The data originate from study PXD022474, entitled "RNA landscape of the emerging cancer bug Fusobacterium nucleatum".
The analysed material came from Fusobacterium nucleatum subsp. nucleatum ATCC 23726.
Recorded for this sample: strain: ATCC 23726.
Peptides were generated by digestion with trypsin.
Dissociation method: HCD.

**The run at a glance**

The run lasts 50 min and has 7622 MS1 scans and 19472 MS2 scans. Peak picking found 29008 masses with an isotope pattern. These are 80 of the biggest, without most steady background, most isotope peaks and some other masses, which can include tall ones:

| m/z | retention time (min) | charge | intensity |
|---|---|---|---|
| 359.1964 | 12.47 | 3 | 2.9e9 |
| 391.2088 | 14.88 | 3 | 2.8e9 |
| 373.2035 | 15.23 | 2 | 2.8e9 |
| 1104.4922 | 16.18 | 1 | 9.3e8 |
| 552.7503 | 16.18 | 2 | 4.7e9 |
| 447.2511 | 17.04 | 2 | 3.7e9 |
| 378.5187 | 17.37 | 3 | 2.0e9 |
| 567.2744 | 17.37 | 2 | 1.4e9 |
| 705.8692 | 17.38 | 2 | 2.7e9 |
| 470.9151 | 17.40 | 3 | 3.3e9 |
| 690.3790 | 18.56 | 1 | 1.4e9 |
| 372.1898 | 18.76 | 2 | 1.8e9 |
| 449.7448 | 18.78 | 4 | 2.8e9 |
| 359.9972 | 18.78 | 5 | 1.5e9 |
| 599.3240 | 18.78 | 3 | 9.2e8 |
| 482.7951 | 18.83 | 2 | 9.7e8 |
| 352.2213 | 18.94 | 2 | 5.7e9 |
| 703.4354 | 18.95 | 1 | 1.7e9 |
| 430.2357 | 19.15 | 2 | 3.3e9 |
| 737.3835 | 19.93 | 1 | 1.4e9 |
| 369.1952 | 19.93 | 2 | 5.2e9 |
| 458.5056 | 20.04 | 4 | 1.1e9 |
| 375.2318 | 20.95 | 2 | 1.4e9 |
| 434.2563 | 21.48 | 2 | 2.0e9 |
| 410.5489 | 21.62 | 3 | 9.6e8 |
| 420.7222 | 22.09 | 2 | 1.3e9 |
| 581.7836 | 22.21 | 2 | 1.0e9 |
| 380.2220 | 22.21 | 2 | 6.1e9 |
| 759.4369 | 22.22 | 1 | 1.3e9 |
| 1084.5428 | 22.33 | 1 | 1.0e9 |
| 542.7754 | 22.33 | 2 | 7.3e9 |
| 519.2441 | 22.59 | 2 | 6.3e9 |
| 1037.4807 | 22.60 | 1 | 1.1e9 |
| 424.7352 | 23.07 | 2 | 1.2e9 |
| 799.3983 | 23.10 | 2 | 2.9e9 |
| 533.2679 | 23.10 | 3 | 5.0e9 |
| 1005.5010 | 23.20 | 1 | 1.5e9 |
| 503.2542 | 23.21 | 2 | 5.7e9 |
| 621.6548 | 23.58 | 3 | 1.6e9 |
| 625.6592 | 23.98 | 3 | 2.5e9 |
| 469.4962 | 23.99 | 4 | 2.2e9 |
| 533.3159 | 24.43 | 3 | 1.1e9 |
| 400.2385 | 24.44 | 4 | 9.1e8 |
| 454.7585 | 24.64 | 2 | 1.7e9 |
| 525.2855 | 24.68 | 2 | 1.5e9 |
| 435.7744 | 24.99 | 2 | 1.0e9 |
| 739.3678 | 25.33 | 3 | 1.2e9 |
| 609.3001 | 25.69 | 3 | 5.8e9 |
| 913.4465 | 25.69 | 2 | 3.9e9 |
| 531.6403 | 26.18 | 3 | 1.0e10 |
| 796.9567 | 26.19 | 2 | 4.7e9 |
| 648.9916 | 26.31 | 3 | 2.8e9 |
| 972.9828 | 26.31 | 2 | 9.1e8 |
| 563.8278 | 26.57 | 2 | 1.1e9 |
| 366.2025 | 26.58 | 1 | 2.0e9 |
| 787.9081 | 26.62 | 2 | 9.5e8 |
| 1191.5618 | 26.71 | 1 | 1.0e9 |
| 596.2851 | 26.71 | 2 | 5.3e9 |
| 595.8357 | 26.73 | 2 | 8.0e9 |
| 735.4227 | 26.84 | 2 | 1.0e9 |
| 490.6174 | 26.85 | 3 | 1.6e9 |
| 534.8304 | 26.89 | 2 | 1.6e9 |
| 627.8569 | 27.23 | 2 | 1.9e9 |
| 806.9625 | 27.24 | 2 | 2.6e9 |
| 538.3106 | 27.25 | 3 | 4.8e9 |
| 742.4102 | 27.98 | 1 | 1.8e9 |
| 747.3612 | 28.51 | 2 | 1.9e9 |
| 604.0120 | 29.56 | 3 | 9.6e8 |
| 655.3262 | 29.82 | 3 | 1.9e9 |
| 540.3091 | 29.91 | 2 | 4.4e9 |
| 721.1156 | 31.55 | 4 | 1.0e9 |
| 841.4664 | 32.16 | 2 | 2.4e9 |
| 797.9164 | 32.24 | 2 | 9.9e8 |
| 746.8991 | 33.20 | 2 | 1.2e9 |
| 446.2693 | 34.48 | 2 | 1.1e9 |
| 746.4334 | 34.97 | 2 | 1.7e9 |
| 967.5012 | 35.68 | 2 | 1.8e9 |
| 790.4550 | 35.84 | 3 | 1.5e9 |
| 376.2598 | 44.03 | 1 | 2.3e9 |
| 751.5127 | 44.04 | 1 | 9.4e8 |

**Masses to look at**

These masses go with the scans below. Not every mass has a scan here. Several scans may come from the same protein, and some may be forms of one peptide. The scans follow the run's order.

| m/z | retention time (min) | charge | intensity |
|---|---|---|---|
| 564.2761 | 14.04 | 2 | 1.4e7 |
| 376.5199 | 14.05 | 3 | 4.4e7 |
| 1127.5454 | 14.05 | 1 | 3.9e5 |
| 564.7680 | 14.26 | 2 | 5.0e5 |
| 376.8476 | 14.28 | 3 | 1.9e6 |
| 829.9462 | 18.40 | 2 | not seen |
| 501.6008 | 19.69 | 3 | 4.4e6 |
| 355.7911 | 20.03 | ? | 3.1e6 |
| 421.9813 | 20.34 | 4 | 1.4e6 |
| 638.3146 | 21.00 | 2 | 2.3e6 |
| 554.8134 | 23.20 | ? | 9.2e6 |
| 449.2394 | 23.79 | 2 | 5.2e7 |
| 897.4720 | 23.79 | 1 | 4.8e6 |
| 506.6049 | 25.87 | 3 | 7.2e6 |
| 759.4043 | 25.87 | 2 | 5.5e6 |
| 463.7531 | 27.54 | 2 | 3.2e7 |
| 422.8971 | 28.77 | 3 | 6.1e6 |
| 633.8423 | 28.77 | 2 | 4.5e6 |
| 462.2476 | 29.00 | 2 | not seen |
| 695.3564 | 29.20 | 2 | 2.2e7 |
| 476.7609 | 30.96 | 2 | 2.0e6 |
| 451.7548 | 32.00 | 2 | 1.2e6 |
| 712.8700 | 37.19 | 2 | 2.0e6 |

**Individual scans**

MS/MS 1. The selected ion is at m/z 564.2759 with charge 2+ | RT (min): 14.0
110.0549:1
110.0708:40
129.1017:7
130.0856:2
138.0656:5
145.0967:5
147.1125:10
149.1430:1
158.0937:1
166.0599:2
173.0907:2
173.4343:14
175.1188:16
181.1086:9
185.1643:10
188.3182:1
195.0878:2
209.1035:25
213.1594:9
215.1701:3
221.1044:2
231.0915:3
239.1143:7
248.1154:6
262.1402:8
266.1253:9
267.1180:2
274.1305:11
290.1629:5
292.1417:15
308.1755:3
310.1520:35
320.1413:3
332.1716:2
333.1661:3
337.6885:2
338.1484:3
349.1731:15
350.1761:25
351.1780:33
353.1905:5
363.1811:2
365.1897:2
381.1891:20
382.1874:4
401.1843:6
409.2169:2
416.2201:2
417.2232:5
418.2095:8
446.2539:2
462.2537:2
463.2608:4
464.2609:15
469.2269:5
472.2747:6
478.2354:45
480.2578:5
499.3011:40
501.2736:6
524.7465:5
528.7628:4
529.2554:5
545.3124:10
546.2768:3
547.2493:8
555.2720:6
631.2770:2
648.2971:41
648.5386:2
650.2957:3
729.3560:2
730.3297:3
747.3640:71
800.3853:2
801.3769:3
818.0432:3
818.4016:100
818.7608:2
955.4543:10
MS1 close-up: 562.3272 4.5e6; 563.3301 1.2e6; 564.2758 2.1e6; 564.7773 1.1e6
Assigned peaks: {"175.12": "y(1) +R", "418.21": "y(3) +NE", "547.25": "y(4) +E", "648.30": "y(5) +T", "747.36": "y(6) +V", "818.40": "y(7) +A", "955.45": "y(8) +H", "478.24": "y(8)++", "528.76": "y(9)++ +T", "173.09": "b(2) +AT", "310.15": "b(3) +H", "381.19": "b(4) +A", "480.26": "b(5) +V", "158.09": "y(1)-NH3", "401.18": "y(3)-NH3", "631.28": "y(5)-NH3", "729.36": "y(6)-H2O", "730.33": "y(6)-NH3", "800.39": "y(7)-H2O", "801.38": "y(7)-NH3", "469.23": "y(8)-H2O++", "292.14": "b(3)-H2O", "363.18": "b(4)-H2O", "145.10": "a(2)", "555.27": "parent-H2O++", "181.11": "int(HA-CO)", "209.10": "int(HA)", "221.10": "int(TH-H2O)", "239.11": "int(TH)", "110.07": "imm. H"}
Interpretation: ATHAVTENER
Confidence: very strong, 99%

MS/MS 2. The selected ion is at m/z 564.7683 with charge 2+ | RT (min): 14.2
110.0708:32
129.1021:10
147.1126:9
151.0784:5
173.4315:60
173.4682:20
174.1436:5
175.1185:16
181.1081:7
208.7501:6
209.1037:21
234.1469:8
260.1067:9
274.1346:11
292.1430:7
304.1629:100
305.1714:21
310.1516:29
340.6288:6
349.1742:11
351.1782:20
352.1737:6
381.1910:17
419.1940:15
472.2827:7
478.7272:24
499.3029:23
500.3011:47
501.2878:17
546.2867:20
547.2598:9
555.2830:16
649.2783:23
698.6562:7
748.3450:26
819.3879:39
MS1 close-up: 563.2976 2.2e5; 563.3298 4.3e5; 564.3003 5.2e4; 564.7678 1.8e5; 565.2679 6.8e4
Against scan 1, the neutral mass is about 0.98 Da heavier. Shared peaks include that scan's b(3), b(4) and y(1). Shifted by that mass, divided by the ion's charge: scan 1's y(3) to 419.19, y(5) to 649.28, y(6) to 748.35, y(7) to 819.39, y(8)++ to 478.73.
Assigned peaks: {"175.12": "y(1) +R", "304.16": "y(2) +E", "419.19": "y(3) +N[+0.9840]", "649.28": "y(5) +TE", "748.35": "y(6) +V", "819.39": "y(7) +A", "478.73": "y(8)++ +H", "310.15": "b(3) +ATH", "381.19": "b(4) +A", "292.14": "b(3)-H2O", "181.11": "int(HA-CO)", "209.10": "int(HA)", "110.07": "imm. H"}
Interpretation: ATHAVTEN[+0.9840]ER
Confidence: very strong, 99%

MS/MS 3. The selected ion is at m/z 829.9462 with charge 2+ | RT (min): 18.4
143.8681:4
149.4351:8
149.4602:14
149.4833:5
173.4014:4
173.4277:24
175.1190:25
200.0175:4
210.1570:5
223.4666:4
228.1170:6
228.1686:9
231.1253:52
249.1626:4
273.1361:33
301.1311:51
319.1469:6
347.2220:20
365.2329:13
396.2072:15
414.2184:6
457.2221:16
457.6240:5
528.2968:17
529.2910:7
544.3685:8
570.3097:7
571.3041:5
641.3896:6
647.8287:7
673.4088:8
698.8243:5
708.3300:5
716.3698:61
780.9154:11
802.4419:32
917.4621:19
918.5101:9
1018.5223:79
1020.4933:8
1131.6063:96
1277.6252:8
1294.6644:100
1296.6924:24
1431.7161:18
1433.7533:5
Assigned peaks: {"175.12": "y(1) +R", "673.41": "y(5)", "802.44": "y(6) +E", "917.46": "y(7) +D", "1018.52": "y(8) +T", "1131.61": "y(9) +I", "1294.66": "y(10) +Y", "647.83": "y(10)++", "1431.72": "y(11) +H", "716.37": "y(11)++", "228.17": "b(2) +VK", "365.23": "b(3) +H", "528.30": "b(4) +Y", "641.39": "b(5) +I", "1277.63": "y(10)-NH3", "210.16": "b(2)-H2O", "347.22": "b(3)-H2O", "273.14": "int(HY-CO)", "301.13": "int(HY)"}
Interpretation: VKHYITDEEQLKR
Confidence: very strong, 99%

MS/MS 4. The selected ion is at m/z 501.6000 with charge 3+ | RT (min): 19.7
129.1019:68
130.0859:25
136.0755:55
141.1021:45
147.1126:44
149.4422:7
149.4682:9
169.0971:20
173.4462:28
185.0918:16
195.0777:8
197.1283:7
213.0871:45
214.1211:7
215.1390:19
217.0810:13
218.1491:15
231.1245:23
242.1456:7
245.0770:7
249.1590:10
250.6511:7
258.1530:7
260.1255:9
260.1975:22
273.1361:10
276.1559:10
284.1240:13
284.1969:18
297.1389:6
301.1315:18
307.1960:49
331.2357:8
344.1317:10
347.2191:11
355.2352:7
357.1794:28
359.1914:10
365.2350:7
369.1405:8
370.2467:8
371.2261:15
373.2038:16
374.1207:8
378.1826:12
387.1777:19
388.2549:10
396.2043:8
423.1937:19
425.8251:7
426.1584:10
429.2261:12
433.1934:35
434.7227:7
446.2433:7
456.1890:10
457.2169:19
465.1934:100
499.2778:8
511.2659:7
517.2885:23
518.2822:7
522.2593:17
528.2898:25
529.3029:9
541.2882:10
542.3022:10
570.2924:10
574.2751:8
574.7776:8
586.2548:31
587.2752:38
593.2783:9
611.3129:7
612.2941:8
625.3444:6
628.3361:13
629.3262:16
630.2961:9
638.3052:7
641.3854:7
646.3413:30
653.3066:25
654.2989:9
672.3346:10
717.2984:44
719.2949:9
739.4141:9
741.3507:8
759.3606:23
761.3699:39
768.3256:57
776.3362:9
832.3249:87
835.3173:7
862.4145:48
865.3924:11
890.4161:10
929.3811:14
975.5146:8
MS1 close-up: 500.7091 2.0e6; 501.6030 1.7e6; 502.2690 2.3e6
Against scan 3, the neutral mass is about 156.10 Da lighter. Shared peaks include that scan's b(3), b(4) and b(5). Shifted by that mass, divided by the ion's charge: scan 3's y(6) to 646.34 (y(5) here), y(7) to 761.37 (y(6) here), y(8) to 862.41 (y(7) here), y(9) to 975.51 (y(8) here), y(11)++ to 638.31 (y(10)++ here).
Assigned peaks: {"147.11": "y(1) +K", "260.20": "y(2) +L", "388.25": "y(3) +Q", "517.29": "y(4) +E", "646.34": "y(5) +E", "761.37": "y(6) +D", "862.41": "y(7) +T", "975.51": "y(8) +I", "638.31": "y(10)++ +HY", "365.24": "b(3) +VKH", "528.29": "b(4) +Y", "641.39": "b(5) +I", "429.23": "b(7)++ +TD", "129.10": "y(1)-H2O", "130.09": "y(1)-NH3", "370.25": "y(3)-H2O", "371.23": "y(3)-NH3", "499.28": "y(4)-H2O", "628.34": "y(5)-H2O", "629.33": "y(5)-NH3", "423.19": "y(7)-NH3++", "347.22": "b(3)-H2O", "511.27": "b(4)-NH3", "374.12": "int(DEE)", "136.08": "imm. Y"}
Interpretation: VKHYITDEEQLK
Confidence: very strong, 99%
Probably co-isolated: APDMYM[+15.9949]EK/2 at m/z 500.71, with b(2) 169.10, y(2) 276.16, b(3) 284.12, y(4) 586.25, y(5) 717.30, y(6) 832.32

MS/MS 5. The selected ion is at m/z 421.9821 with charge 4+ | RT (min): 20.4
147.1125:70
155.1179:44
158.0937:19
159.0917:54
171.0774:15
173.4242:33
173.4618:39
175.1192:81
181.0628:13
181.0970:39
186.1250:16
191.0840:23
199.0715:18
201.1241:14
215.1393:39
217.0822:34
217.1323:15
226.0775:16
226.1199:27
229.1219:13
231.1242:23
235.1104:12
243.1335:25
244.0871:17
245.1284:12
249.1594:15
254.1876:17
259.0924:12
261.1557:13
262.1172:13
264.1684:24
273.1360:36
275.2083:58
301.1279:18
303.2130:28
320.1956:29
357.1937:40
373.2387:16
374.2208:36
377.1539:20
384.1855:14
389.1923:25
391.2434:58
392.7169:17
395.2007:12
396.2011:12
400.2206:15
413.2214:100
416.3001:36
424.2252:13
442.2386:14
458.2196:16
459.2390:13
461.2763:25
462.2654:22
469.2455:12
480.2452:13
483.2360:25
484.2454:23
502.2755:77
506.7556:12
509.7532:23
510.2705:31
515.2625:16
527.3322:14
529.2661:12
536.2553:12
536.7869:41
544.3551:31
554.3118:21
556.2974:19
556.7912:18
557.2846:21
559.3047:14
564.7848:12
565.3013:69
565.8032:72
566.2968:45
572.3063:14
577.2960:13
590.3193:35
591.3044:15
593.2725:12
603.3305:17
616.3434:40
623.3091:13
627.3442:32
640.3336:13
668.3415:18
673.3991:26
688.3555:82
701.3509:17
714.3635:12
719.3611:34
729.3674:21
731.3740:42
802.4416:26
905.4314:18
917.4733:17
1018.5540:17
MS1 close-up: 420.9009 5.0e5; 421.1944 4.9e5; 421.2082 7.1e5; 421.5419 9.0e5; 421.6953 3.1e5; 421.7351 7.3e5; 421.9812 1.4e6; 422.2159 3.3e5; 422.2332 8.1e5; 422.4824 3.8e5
Compared with scan 3, the neutral mass is about 26.02 Da heavier. Recurring here: scan 3's y(1), y(5), y(6) and y(7). Shifted by that mass: scan 3's b(2) to 254.19, b(4) to 554.31.
Assigned peaks: {"175.12": "y(1) +R", "303.21": "y(2) +K", "416.30": "y(3) +L", "544.36": "y(4) +Q", "673.40": "y(5) +E", "802.44": "y(6) +E", "917.47": "y(7) +D", "459.24": "y(7)++", "509.75": "y(8)++ +T", "566.30": "y(9)++ +I", "254.19": "b(2) +[+26.0157]-VK", "391.24": "b(3) +H", "554.31": "b(4) +Y", "442.24": "b(7)++ +ITD", "506.76": "b(8)++ +E", "158.09": "y(1)-NH3", "527.33": "y(4)-NH3", "264.17": "y(4)-NH3++", "392.72": "y(6)-H2O++", "373.24": "b(3)-H2O", "374.22": "b(3)-NH3", "515.26": "int(HYIT)"}
Interpretation: [+26.0157]-VKHYITDEEQLKR
Confidence: moderate, 80%

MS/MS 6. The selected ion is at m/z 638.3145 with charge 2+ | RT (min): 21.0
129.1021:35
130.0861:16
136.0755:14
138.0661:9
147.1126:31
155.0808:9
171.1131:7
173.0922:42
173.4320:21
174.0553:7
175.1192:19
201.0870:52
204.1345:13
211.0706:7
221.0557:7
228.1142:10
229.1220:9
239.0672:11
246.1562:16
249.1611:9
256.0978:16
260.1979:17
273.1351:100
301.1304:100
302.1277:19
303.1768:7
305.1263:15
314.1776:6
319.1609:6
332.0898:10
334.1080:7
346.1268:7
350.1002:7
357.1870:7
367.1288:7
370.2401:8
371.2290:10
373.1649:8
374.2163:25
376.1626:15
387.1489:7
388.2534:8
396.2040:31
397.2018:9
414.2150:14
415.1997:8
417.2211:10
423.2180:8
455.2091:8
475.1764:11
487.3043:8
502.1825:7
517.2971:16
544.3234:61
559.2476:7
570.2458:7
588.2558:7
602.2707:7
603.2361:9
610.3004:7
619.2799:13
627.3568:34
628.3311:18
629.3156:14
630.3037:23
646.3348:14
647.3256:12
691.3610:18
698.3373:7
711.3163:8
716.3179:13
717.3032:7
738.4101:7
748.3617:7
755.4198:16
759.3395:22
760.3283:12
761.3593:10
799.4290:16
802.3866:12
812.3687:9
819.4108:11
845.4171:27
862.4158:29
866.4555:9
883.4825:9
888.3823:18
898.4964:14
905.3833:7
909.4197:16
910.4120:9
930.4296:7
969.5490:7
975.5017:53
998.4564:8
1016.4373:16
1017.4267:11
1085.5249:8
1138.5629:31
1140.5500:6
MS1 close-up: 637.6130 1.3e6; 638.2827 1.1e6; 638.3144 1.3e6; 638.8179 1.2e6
Compared with scan 4, this peptide measures about 227.16 Da lighter. Recurring here: scan 4's y(1), y(2), y(3), y(4), y(5), y(6), y(7) and y(8). Moved by the same mass: that scan's b(4) to 301.13 (b(2) here), b(5) to 414.22 (b(3) here).
Assigned peaks: {"147.11": "y(1) +K", "260.20": "y(2) +L", "388.25": "y(3) +Q", "517.30": "y(4) +E", "646.33": "y(5) +E", "761.36": "y(6) +D", "862.42": "y(7) +T", "975.50": "y(8) +I", "1138.56": "y(9) +Y", "301.13": "b(2) +HY", "414.22": "b(3) +I", "759.34": "b(6) +TDE", "888.38": "b(7) +E", "1016.44": "b(8) +Q", "129.10": "y(1)-H2O", "130.09": "y(1)-NH3", "371.23": "y(3)-NH3", "628.33": "y(5)-H2O", "396.20": "b(3)-H2O", "273.14": "a(2)", "629.32": "parent-H2O++", "346.13": "int(TDE)", "387.15": "int(EEQ)", "502.18": "int(DEEQ)", "136.08": "imm. Y"}
Interpretation: HYITDEEQLK
Confidence: very strong, 99%
Probably co-isolated: AEIDGEM[+15.9949]SDQQM[+15.9949]GLQAR/3 at m/z 637.61, with y(1) 175.12, b(2) 201.09, y(2) 246.16, y(3) 374.22, y(5) 544.32, y(6) 691.36, y(7) 819.41

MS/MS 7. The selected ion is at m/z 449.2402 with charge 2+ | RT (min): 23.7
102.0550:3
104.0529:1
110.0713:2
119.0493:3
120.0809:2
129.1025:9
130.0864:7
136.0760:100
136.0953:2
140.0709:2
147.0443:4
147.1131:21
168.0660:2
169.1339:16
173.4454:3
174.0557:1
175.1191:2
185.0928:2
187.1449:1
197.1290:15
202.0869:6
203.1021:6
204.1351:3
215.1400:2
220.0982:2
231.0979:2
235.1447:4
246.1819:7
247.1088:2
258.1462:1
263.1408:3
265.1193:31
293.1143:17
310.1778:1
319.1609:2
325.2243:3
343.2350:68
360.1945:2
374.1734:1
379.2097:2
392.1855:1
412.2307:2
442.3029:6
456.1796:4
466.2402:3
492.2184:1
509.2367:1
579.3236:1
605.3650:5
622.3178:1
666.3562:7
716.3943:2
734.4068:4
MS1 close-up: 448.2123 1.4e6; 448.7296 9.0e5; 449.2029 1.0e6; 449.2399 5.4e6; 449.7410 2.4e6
Assigned peaks: {"147.11": "y(1) +K", "246.18": "y(2) +V", "343.24": "y(3) +P", "442.30": "y(4) +V", "605.37": "y(5) +Y", "734.41": "y(6) +E", "293.11": "b(2) +YE", "456.18": "b(3) +Y", "129.10": "y(1)-H2O", "130.09": "y(1)-NH3", "325.22": "y(3)-H2O", "716.39": "y(6)-H2O", "265.12": "a(2)", "169.13": "int(VP-CO)", "197.13": "int(VP)", "235.14": "int(YV-CO)", "263.14": "int(YV)", "360.19": "int(YVP)", "374.17": "int(EYV-H2O)", "392.19": "int(EYV)", "102.06": "imm. E", "136.08": "imm. Y"}
Interpretation: YEYVPVK
Confidence: very strong, 99%

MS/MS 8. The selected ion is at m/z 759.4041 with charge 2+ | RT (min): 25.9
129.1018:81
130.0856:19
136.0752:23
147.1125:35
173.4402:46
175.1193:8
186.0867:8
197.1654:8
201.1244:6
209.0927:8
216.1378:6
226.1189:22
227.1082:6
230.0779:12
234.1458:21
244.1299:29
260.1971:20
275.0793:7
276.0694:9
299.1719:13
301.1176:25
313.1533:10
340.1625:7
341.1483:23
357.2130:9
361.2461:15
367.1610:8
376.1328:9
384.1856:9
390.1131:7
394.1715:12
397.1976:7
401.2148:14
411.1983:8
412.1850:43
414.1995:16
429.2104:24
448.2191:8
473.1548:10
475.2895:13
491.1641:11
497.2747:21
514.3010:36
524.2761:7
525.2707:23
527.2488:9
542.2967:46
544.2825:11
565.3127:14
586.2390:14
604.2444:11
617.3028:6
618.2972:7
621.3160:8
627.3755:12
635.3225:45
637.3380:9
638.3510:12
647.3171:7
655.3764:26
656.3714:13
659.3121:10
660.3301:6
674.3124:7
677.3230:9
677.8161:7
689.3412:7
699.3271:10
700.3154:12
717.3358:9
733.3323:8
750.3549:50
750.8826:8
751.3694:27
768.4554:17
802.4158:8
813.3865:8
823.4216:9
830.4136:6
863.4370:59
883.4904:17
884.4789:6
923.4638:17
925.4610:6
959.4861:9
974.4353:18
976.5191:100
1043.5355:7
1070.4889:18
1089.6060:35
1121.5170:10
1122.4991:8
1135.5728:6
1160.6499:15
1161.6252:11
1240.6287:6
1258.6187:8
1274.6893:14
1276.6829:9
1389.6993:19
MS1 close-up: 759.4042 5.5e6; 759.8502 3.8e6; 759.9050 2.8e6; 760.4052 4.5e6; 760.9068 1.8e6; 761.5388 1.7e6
Assigned peaks: {"147.11": "y(1) +K", "260.20": "y(2) +L", "361.25": "y(3) +T", "475.29": "y(4) +N", "635.32": "y(5) +C[+57.0215]", "750.35": "y(6) +D", "863.44": "y(7) +L", "976.52": "y(8) +L", "1089.61": "y(9) +I", "1160.65": "y(10) +A", "1274.69": "y(11) +N", "1389.70": "y(12) +D", "244.13": "b(2) +KD", "429.21": "b(4) +NA", "542.30": "b(5) +I", "655.38": "b(6) +L", "768.46": "b(7) +L", "883.49": "b(8) +D", "1043.54": "b(9) +C[+57.0215]", "1258.62": "b(11) +NT", "129.10": "y(1)-H2O", "130.09": "y(1)-NH3", "617.30": "y(5)-H2O", "618.30": "y(5)-NH3", "733.33": "y(6)-NH3", "367.16": "y(6)-NH3++", "959.49": "y(8)-NH3", "226.12": "b(2)-H2O", "227.11": "b(2)-NH3", "340.16": "b(3)-H2O", "341.15": "b(3)-NH3", "411.20": "b(4)-H2O", "412.19": "b(4)-NH3", "524.28": "b(5)-H2O", "525.27": "b(5)-NH3", "638.35": "b(6)-NH3", "1240.63": "b(11)-H2O", "216.14": "a(2)", "401.21": "a(4)", "514.30": "a(5)", "750.88": "parent-NH3++", "186.09": "int(NA)", "230.08": "int(DN)", "299.17": "int(NAI)", "301.12": "int(DNA)", "376.13": "int(C[+57.0215]NT)", "390.11": "int(DC[+57.0215]N)", "414.20": "int(DNAI)"}
Interpretation: KDNAILLDC[+57.0215]NTLK
Confidence: very strong, 99%

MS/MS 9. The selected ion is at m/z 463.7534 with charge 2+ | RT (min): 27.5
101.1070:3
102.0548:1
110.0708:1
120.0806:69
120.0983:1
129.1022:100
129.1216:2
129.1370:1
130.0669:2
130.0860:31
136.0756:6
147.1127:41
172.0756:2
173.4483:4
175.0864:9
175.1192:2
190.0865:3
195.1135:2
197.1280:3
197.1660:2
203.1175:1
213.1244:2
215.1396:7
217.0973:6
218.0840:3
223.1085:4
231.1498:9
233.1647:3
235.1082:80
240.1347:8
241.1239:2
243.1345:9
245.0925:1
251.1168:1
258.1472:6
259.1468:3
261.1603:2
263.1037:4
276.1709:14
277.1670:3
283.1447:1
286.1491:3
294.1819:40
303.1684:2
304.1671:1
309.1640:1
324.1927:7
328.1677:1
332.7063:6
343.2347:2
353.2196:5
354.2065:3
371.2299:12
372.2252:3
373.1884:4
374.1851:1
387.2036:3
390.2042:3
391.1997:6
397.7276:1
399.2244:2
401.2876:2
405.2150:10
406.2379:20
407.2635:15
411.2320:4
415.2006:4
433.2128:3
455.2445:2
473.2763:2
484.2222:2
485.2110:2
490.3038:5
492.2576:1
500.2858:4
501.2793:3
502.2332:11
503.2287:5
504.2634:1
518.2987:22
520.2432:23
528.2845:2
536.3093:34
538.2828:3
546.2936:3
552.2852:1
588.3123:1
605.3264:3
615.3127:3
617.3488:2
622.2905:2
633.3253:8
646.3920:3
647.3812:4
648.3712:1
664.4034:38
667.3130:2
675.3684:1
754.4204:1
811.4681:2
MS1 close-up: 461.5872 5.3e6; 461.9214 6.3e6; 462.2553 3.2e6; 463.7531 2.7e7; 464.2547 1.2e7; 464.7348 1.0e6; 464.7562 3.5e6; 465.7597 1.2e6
Assigned peaks: {"147.11": "y(1) +K", "294.18": "y(2) +F", "407.26": "y(3) +I", "536.31": "y(4) +E", "664.40": "y(5) +K", "332.71": "y(5)++", "811.47": "y(6) +F", "406.24": "y(6)++", "263.10": "b(2) +DF", "391.20": "b(3) +K", "520.24": "b(4) +E", "633.33": "b(5) +I", "129.10": "y(1)-H2O", "130.09": "y(1)-NH3", "276.17": "y(2)-H2O", "518.30": "y(4)-H2O", "646.39": "y(5)-H2O", "647.38": "y(5)-NH3", "324.19": "y(5)-NH3++", "397.73": "y(6)-NH3++", "245.09": "b(2)-H2O", "373.19": "b(3)-H2O", "502.23": "b(4)-H2O", "615.31": "b(5)-H2O", "235.11": "a(2)", "605.33": "a(5)", "455.24": "parent-NH3++", "215.14": "int(EI-CO)", "233.16": "int(IF-CO)", "240.13": "int(KE-H2O)", "243.13": "int(EI)", "258.15": "int(KE)", "261.16": "int(IF)", "353.22": "int(KEI-H2O)", "371.23": "int(KEI)", "387.20": "int(FKE-H2O)", "390.20": "int(EIF)", "405.22": "int(FKE)", "101.11": "imm. K", "102.05": "imm. E", "120.08": "imm. F"}
Interpretation: DFKEIFK
Confidence: very strong, 99%

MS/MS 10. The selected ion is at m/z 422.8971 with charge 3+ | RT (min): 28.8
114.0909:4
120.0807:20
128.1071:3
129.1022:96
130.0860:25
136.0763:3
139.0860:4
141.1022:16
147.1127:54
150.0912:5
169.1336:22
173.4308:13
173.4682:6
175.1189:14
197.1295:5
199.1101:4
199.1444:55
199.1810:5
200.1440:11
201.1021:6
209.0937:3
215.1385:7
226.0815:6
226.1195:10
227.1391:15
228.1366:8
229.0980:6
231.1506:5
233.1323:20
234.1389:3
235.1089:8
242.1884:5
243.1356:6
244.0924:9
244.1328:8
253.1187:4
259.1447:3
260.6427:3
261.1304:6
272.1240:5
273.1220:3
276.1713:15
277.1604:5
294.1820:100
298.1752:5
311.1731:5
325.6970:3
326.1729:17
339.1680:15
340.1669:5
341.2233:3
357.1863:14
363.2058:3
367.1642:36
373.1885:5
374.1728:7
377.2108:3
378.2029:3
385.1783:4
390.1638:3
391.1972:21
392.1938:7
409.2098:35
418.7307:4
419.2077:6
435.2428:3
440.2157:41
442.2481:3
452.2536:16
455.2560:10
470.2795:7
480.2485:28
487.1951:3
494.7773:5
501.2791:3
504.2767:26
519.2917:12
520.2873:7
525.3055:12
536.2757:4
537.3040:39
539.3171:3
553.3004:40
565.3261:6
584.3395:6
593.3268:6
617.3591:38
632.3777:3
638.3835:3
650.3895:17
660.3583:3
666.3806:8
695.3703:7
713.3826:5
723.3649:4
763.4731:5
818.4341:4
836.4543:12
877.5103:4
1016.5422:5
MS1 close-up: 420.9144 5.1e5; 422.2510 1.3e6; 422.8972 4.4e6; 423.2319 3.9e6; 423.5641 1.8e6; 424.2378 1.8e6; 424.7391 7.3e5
Assigned peaks: {"147.11": "y(1) +K", "294.18": "y(2) +F", "409.21": "y(3) +D", "537.30": "y(4) +K", "650.39": "y(5) +I", "325.70": "y(5)++", "763.47": "y(6) +L", "877.51": "y(7) +N", "261.13": "b(2) +M[+15.9949]L", "390.16": "b(3) +E", "129.10": "y(1)-H2O", "130.09": "y(1)-NH3", "276.17": "y(2)-H2O", "391.20": "y(3)-H2O", "519.29": "y(4)-H2O", "260.64": "y(4)-NH3++", "632.38": "y(5)-H2O", "494.78": "y(8)-H2O++", "197.13": "b(2)-CH4SO", "326.17": "b(3)-CH4SO", "440.22": "b(4)-CH4SO", "553.30": "b(5)-CH4SO", "666.38": "b(6)-CH4SO", "233.13": "a(2)", "120.08": "imm. F"}
Interpretation: M[+15.9949]LENLIKDFK
Confidence: very strong, 99%

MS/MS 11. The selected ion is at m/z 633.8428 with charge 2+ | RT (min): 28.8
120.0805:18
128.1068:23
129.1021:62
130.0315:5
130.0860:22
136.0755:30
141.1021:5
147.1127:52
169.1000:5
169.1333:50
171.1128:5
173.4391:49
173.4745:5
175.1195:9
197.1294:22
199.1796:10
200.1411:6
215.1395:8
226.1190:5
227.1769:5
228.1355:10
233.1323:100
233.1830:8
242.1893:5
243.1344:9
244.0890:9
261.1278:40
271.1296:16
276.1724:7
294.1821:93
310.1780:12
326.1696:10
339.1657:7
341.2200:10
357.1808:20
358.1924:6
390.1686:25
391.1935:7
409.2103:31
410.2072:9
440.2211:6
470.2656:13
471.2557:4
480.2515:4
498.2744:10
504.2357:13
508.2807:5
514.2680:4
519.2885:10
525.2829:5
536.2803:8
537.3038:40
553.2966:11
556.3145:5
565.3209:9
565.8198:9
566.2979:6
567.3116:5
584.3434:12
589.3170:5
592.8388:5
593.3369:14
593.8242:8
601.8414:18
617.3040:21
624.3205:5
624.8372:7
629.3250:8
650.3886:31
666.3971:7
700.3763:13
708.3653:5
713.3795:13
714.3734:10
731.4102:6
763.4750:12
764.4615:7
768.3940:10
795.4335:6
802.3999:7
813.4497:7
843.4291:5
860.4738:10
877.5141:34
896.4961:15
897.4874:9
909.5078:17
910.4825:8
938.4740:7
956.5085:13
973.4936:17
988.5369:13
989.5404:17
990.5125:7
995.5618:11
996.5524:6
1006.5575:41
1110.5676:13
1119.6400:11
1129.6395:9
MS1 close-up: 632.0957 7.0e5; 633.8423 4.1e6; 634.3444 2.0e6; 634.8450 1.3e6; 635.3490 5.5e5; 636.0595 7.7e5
Same neutral mass as scan 10, at another charge and at about the same time. The peaks in common include that scan's b(3), y(1), y(2), y(3), y(4), y(5), y(6) and y(7).
Assigned peaks: {"147.11": "y(1) +K", "294.18": "y(2) +F", "409.21": "y(3) +D", "537.30": "y(4) +K", "650.39": "y(5) +I", "763.48": "y(6) +L", "877.51": "y(7) +N", "1006.56": "y(8) +E", "1119.64": "y(9) +L", "261.13": "b(2) +M[+15.9949]L", "390.17": "b(3) +E", "617.30": "b(5) +NL", "973.49": "b(8) +IKD", "129.10": "y(1)-H2O", "130.09": "y(1)-NH3", "276.17": "y(2)-H2O", "391.19": "y(3)-H2O", "519.29": "y(4)-H2O", "988.54": "y(8)-H2O", "989.54": "y(8)-NH3", "197.13": "b(2)-CH4SO", "326.17": "b(3)-CH4SO", "553.30": "b(5)-CH4SO", "909.51": "b(8)-CH4SO", "233.13": "a(2)", "601.84": "parent-CH4SO++", "624.84": "parent-H2O++", "199.18": "int(LI-CO)", "200.14": "int(NL-CO)", "215.14": "int(LE-CO)", "227.18": "int(LI)", "228.14": "int(NL)", "243.13": "int(LE)", "341.22": "int(NLI)", "120.08": "imm. F"}
Interpretation: M[+15.9949]LENLIKDFK
Confidence: very strong, 99%

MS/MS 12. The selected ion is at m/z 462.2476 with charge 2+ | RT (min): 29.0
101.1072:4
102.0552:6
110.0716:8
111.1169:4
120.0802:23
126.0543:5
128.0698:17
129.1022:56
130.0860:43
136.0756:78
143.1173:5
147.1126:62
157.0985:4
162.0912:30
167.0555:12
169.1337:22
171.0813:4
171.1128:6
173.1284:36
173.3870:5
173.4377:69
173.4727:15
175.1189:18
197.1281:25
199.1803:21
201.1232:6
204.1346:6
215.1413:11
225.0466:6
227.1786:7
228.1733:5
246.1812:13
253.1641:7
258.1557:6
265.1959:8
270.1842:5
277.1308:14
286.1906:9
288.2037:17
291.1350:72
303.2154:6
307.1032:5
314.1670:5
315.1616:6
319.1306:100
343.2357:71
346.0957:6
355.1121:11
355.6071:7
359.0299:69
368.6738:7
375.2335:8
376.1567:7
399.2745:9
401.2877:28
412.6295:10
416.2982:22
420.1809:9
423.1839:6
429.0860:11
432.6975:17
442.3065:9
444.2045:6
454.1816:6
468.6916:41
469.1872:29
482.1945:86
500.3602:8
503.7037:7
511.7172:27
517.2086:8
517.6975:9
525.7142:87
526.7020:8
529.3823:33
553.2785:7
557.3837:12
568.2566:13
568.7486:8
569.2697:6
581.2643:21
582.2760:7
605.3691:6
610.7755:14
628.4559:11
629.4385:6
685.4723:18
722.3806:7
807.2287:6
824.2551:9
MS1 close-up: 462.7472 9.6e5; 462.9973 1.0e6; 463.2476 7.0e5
Against scan 7, this peptide measures about 26.01 Da heavier. Recurring here: that scan's y(1), y(2), y(3), y(4) and y(5). Moved by the same mass: scan 7's b(2) to 319.13, b(3) to 482.19.
Assigned peaks: {"147.11": "y(1) +K", "246.18": "y(2) +V", "343.24": "y(3) +P", "442.31": "y(4) +V", "605.37": "y(5) +Y", "319.13": "b(2) +[+26.0157]-YE", "482.19": "b(3) +Y", "581.26": "b(4) +V", "129.10": "y(1)-H2O", "130.09": "y(1)-NH3", "228.17": "y(2)-H2O", "162.09": "a(1)", "291.14": "a(2)", "101.11": "imm. K", "102.06": "imm. E", "136.08": "imm. Y"}
Interpretation: [+26.0157]-YEYVPVK
Confidence: strong, 90%

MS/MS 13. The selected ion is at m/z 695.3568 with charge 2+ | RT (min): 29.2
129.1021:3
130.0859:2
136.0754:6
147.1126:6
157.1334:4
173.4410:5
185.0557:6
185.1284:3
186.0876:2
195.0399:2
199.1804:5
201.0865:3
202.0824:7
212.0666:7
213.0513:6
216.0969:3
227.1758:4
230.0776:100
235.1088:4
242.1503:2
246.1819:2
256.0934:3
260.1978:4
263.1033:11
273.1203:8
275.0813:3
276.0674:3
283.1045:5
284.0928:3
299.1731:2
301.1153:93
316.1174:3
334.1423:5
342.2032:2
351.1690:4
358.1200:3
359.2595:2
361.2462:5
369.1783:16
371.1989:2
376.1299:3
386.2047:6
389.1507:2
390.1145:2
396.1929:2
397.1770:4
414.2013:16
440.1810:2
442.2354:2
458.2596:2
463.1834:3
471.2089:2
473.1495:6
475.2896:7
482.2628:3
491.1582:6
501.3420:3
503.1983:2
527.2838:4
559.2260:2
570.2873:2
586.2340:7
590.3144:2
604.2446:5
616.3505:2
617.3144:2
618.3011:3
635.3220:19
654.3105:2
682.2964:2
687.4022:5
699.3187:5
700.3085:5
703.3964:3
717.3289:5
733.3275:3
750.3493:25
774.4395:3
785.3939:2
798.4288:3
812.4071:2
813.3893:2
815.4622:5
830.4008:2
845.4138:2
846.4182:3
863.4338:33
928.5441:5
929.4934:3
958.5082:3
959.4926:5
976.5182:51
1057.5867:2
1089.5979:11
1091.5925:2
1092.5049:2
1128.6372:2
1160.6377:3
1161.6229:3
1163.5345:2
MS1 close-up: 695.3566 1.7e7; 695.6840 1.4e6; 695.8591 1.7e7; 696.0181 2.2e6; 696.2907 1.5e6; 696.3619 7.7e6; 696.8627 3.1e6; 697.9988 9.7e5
Relative to scan 8, this peptide measures about 128.09 Da lighter. The peaks in common include scan 8's y(3), y(4), y(5), y(6), y(7), y(8), y(9) and y(10). Moved by the same mass: scan 8's b(4) to 301.12 (b(3) here), b(5) to 414.20 (b(4) here), b(6) to 527.28 (b(5) here).
Assigned peaks: {"147.11": "y(1) +K", "260.20": "y(2) +L", "361.25": "y(3) +T", "475.29": "y(4) +N", "635.32": "y(5) +C[+57.0215]", "750.35": "y(6) +D", "863.43": "y(7) +L", "976.52": "y(8) +L", "1089.60": "y(9) +I", "1160.64": "y(10) +A", "230.08": "b(2) +DN", "301.12": "b(3) +A", "414.20": "b(4) +I", "527.28": "b(5) +L", "129.10": "y(1)-H2O", "130.09": "y(1)-NH3", "458.26": "y(4)-NH3", "617.31": "y(5)-H2O", "733.33": "y(6)-NH3", "845.41": "y(7)-H2O", "958.51": "y(8)-H2O", "959.49": "y(8)-NH3", "212.07": "b(2)-H2O", "213.05": "b(2)-NH3", "283.10": "b(3)-H2O", "396.19": "b(4)-H2O", "397.18": "b(4)-NH3", "202.08": "a(2)", "273.12": "a(3)", "386.20": "a(4)", "157.13": "int(AI-CO)", "185.13": "int(AI)", "186.09": "int(NA)", "199.18": "int(IL-CO)", "216.10": "int(NT)", "227.18": "int(IL)", "275.08": "int(C[+57.0215]N)", "276.07": "int(DC[+57.0215])", "299.17": "int(NAI)", "342.20": "int(LLD)", "358.12": "int(C[+57.0215]NT-H2O)", "376.13": "int(C[+57.0215]NT)", "389.15": "int(LDC[+57.0215])", "491.16": "int(DC[+57.0215]NT)"}
Interpretation: DNAILLDC[+57.0215]NTLK
Confidence: very strong, 99%
Probably co-isolated: YGITREEQDAFALDSQLK/3 at m/z 695.35, with y(5) 590.31, y(6) 703.40, y(7) 774.44, b(9) 1092.50, b(10) 1163.53

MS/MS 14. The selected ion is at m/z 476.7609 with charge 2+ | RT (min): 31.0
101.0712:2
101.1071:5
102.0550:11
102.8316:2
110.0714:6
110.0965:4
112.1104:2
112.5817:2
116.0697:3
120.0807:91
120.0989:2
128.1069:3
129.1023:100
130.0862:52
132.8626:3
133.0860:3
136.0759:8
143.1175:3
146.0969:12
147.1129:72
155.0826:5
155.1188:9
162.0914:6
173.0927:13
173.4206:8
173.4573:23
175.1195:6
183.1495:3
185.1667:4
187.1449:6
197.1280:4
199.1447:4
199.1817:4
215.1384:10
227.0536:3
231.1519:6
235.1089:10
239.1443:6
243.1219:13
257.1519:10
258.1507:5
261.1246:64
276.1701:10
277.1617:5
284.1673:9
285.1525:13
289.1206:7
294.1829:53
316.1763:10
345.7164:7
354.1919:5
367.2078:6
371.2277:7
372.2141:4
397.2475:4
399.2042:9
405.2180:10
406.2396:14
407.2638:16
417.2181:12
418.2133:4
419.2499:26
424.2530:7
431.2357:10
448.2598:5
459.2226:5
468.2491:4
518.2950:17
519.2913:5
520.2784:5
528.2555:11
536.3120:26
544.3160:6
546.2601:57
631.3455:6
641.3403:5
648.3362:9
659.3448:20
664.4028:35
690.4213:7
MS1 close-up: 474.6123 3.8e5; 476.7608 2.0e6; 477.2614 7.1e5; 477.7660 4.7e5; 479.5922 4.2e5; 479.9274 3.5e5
Against scan 9, this peptide measures about 26.01 Da heavier. The peaks in common include scan 9's y(1), y(2), y(3), y(4), y(5) and y(6)++. Shifted by that mass: that scan's b(2) to 289.12, b(3) to 417.22, b(4) to 546.26, b(5) to 659.34.
Assigned peaks: {"147.11": "y(1) +K", "294.18": "y(2) +F", "407.26": "y(3) +I", "536.31": "y(4) +E", "664.40": "y(5) +K", "406.24": "y(6)++ +F", "289.12": "b(2) +[+26.0157]-DF", "417.22": "b(3) +K", "546.26": "b(4) +E", "659.34": "b(5) +I", "129.10": "y(1)-H2O", "130.09": "y(1)-NH3", "276.17": "y(2)-H2O", "277.16": "y(2)-NH3", "518.30": "y(4)-H2O", "519.29": "y(4)-NH3", "399.20": "b(3)-H2O", "528.26": "b(4)-H2O", "641.34": "b(5)-H2O", "261.12": "a(2)", "631.35": "a(5)", "468.25": "parent-NH3++", "405.22": "int(FKE)", "101.11": "imm. K", "102.06": "imm. E", "120.08": "imm. F"}
Interpretation: [+26.0157]-DFKEIFK
Confidence: strong, 90%

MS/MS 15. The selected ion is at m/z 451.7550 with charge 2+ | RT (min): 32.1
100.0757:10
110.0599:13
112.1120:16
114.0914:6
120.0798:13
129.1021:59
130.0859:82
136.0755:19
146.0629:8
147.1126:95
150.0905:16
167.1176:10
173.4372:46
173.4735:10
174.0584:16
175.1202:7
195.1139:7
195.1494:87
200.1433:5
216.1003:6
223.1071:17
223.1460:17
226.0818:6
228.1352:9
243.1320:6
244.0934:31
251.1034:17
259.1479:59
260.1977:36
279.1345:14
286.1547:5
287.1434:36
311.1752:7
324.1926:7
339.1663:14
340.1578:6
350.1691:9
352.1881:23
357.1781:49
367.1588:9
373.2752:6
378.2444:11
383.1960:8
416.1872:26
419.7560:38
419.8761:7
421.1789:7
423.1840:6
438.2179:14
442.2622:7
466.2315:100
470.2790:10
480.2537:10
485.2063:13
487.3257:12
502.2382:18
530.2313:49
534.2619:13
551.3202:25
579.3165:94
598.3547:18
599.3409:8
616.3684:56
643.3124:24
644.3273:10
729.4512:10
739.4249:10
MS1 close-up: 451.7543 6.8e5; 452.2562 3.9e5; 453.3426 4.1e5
Assigned peaks: {"147.11": "y(1) +K", "260.20": "y(2) +I", "487.33": "y(4) +NL", "616.37": "y(5) +E", "729.45": "y(6) +L", "174.06": "b(1) +[+42.0106]-M", "287.14": "b(2) +L", "416.19": "b(3) +E", "530.23": "b(4) +N", "643.31": "b(5) +L", "129.10": "y(1)-H2O", "130.09": "y(1)-NH3", "598.35": "y(5)-H2O", "599.34": "y(5)-NH3", "146.06": "a(1)", "259.15": "a(2)", "502.24": "a(4)", "339.17": "int(LEN-H2O)", "357.18": "int(LEN)"}
Interpretation: [+42.0106]-MLENLIK
Confidence: very strong, 99%

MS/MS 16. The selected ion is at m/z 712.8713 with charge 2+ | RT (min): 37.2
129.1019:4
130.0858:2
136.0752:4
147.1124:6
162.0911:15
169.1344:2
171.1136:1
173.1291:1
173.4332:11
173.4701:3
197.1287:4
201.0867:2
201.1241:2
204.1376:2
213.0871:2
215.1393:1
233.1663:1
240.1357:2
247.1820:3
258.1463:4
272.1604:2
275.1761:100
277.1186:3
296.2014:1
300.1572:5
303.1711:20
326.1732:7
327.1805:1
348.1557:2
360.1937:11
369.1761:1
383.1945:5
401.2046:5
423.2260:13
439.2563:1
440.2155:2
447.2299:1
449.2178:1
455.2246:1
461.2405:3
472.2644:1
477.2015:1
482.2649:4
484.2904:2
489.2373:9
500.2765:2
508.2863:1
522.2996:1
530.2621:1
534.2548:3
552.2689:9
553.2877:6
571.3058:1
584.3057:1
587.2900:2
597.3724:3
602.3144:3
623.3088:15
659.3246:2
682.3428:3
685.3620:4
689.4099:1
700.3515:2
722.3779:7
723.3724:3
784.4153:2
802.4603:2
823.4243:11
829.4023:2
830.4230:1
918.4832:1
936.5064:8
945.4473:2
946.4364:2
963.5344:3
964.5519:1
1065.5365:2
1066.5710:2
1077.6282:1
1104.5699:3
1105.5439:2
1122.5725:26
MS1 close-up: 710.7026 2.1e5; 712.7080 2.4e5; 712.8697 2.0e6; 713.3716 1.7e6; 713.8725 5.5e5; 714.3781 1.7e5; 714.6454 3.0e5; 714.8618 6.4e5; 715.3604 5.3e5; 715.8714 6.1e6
Assigned peaks: {"147.11": "y(1) +K", "423.23": "y(3) +FE", "552.27": "y(4) +E", "623.31": "y(5) +A", "722.38": "y(6) +V", "823.42": "y(7) +T", "936.51": "y(8) +L", "1122.57": "y(10) +GE", "303.17": "b(2) +[+26.0157]-YL", "360.19": "b(3) +G", "489.24": "b(4) +E", "602.31": "b(5) +L", "129.10": "y(1)-H2O", "130.09": "y(1)-NH3", "258.15": "y(2)-H2O", "534.25": "y(4)-H2O", "1104.57": "y(10)-H2O", "1105.54": "y(10)-NH3", "584.31": "b(5)-H2O", "685.36": "b(6)-H2O", "162.09": "a(1)", "275.18": "a(2)", "461.24": "a(4)", "171.11": "int(LG)", "173.13": "int(TV-CO)", "197.13": "int(LT-H2O)", "201.09": "int(AE)", "201.12": "int(TV)", "215.14": "int(LT)", "272.16": "int(TVA)", "277.12": "int(EF)", "300.16": "int(LGE)", "348.16": "int(AEF)", "401.20": "int(GELT)", "477.20": "int(AEFE)", "136.08": "imm. Y"}
Interpretation: [+26.0157]-YLGELTVAEFEK
Confidence: moderate, 75%

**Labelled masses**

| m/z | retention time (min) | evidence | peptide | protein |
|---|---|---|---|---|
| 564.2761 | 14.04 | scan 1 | ATHAVTENER | galK |
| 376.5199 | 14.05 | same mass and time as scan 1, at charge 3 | ATHAVTENER | galK |
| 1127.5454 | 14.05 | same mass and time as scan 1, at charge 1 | ATHAVTENER | galK |
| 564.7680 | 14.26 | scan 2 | ATHAVTEN[+0.9840]ER | galK |
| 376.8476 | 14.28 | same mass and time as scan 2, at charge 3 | ATHAVTEN[+0.9840]ER | galK |
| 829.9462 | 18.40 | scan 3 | VKHYITDEEQLKR | galK |
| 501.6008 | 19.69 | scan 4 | VKHYITDEEQLK | galK |
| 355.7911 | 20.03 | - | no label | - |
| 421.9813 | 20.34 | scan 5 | [+26.0157]-VKHYITDEEQLKR (uncertain) | galK, if the peptide is right |
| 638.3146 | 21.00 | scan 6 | HYITDEEQLK | galK |
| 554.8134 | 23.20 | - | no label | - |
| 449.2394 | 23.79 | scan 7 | YEYVPVK | galK |
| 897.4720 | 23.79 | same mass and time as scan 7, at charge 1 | YEYVPVK | galK |
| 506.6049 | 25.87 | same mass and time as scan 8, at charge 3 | KDNAILLDC[+57.0215]NTLK | galK |
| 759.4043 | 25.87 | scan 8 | KDNAILLDC[+57.0215]NTLK | galK |
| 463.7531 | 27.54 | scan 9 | DFKEIFK | galK |
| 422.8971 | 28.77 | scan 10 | M[+15.9949]LENLIKDFK | galK |
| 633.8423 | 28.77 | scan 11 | M[+15.9949]LENLIKDFK | galK |
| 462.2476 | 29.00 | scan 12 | [+26.0157]-YEYVPVK | galK |
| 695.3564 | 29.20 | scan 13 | DNAILLDC[+57.0215]NTLK | galK |
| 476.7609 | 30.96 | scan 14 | [+26.0157]-DFKEIFK | galK |
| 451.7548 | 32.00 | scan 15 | [+42.0106]-MLENLIK | galK |
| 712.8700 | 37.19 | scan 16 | [+26.0157]-YLGELTVAEFEK (uncertain) | a variant or close relative of galK, if the peptide is right |

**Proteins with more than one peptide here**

- Scans 1, 2, 3, 4, 6, 7, 8, 9, 10, 11, 12, 13, 14 and 15: 10 peptides of Galactokinase (galK, Q8RHD0). These scans cover residues 1-14, 183-202 and 259-281 of its 389 residues. Scans 5 and 16 may belong here too.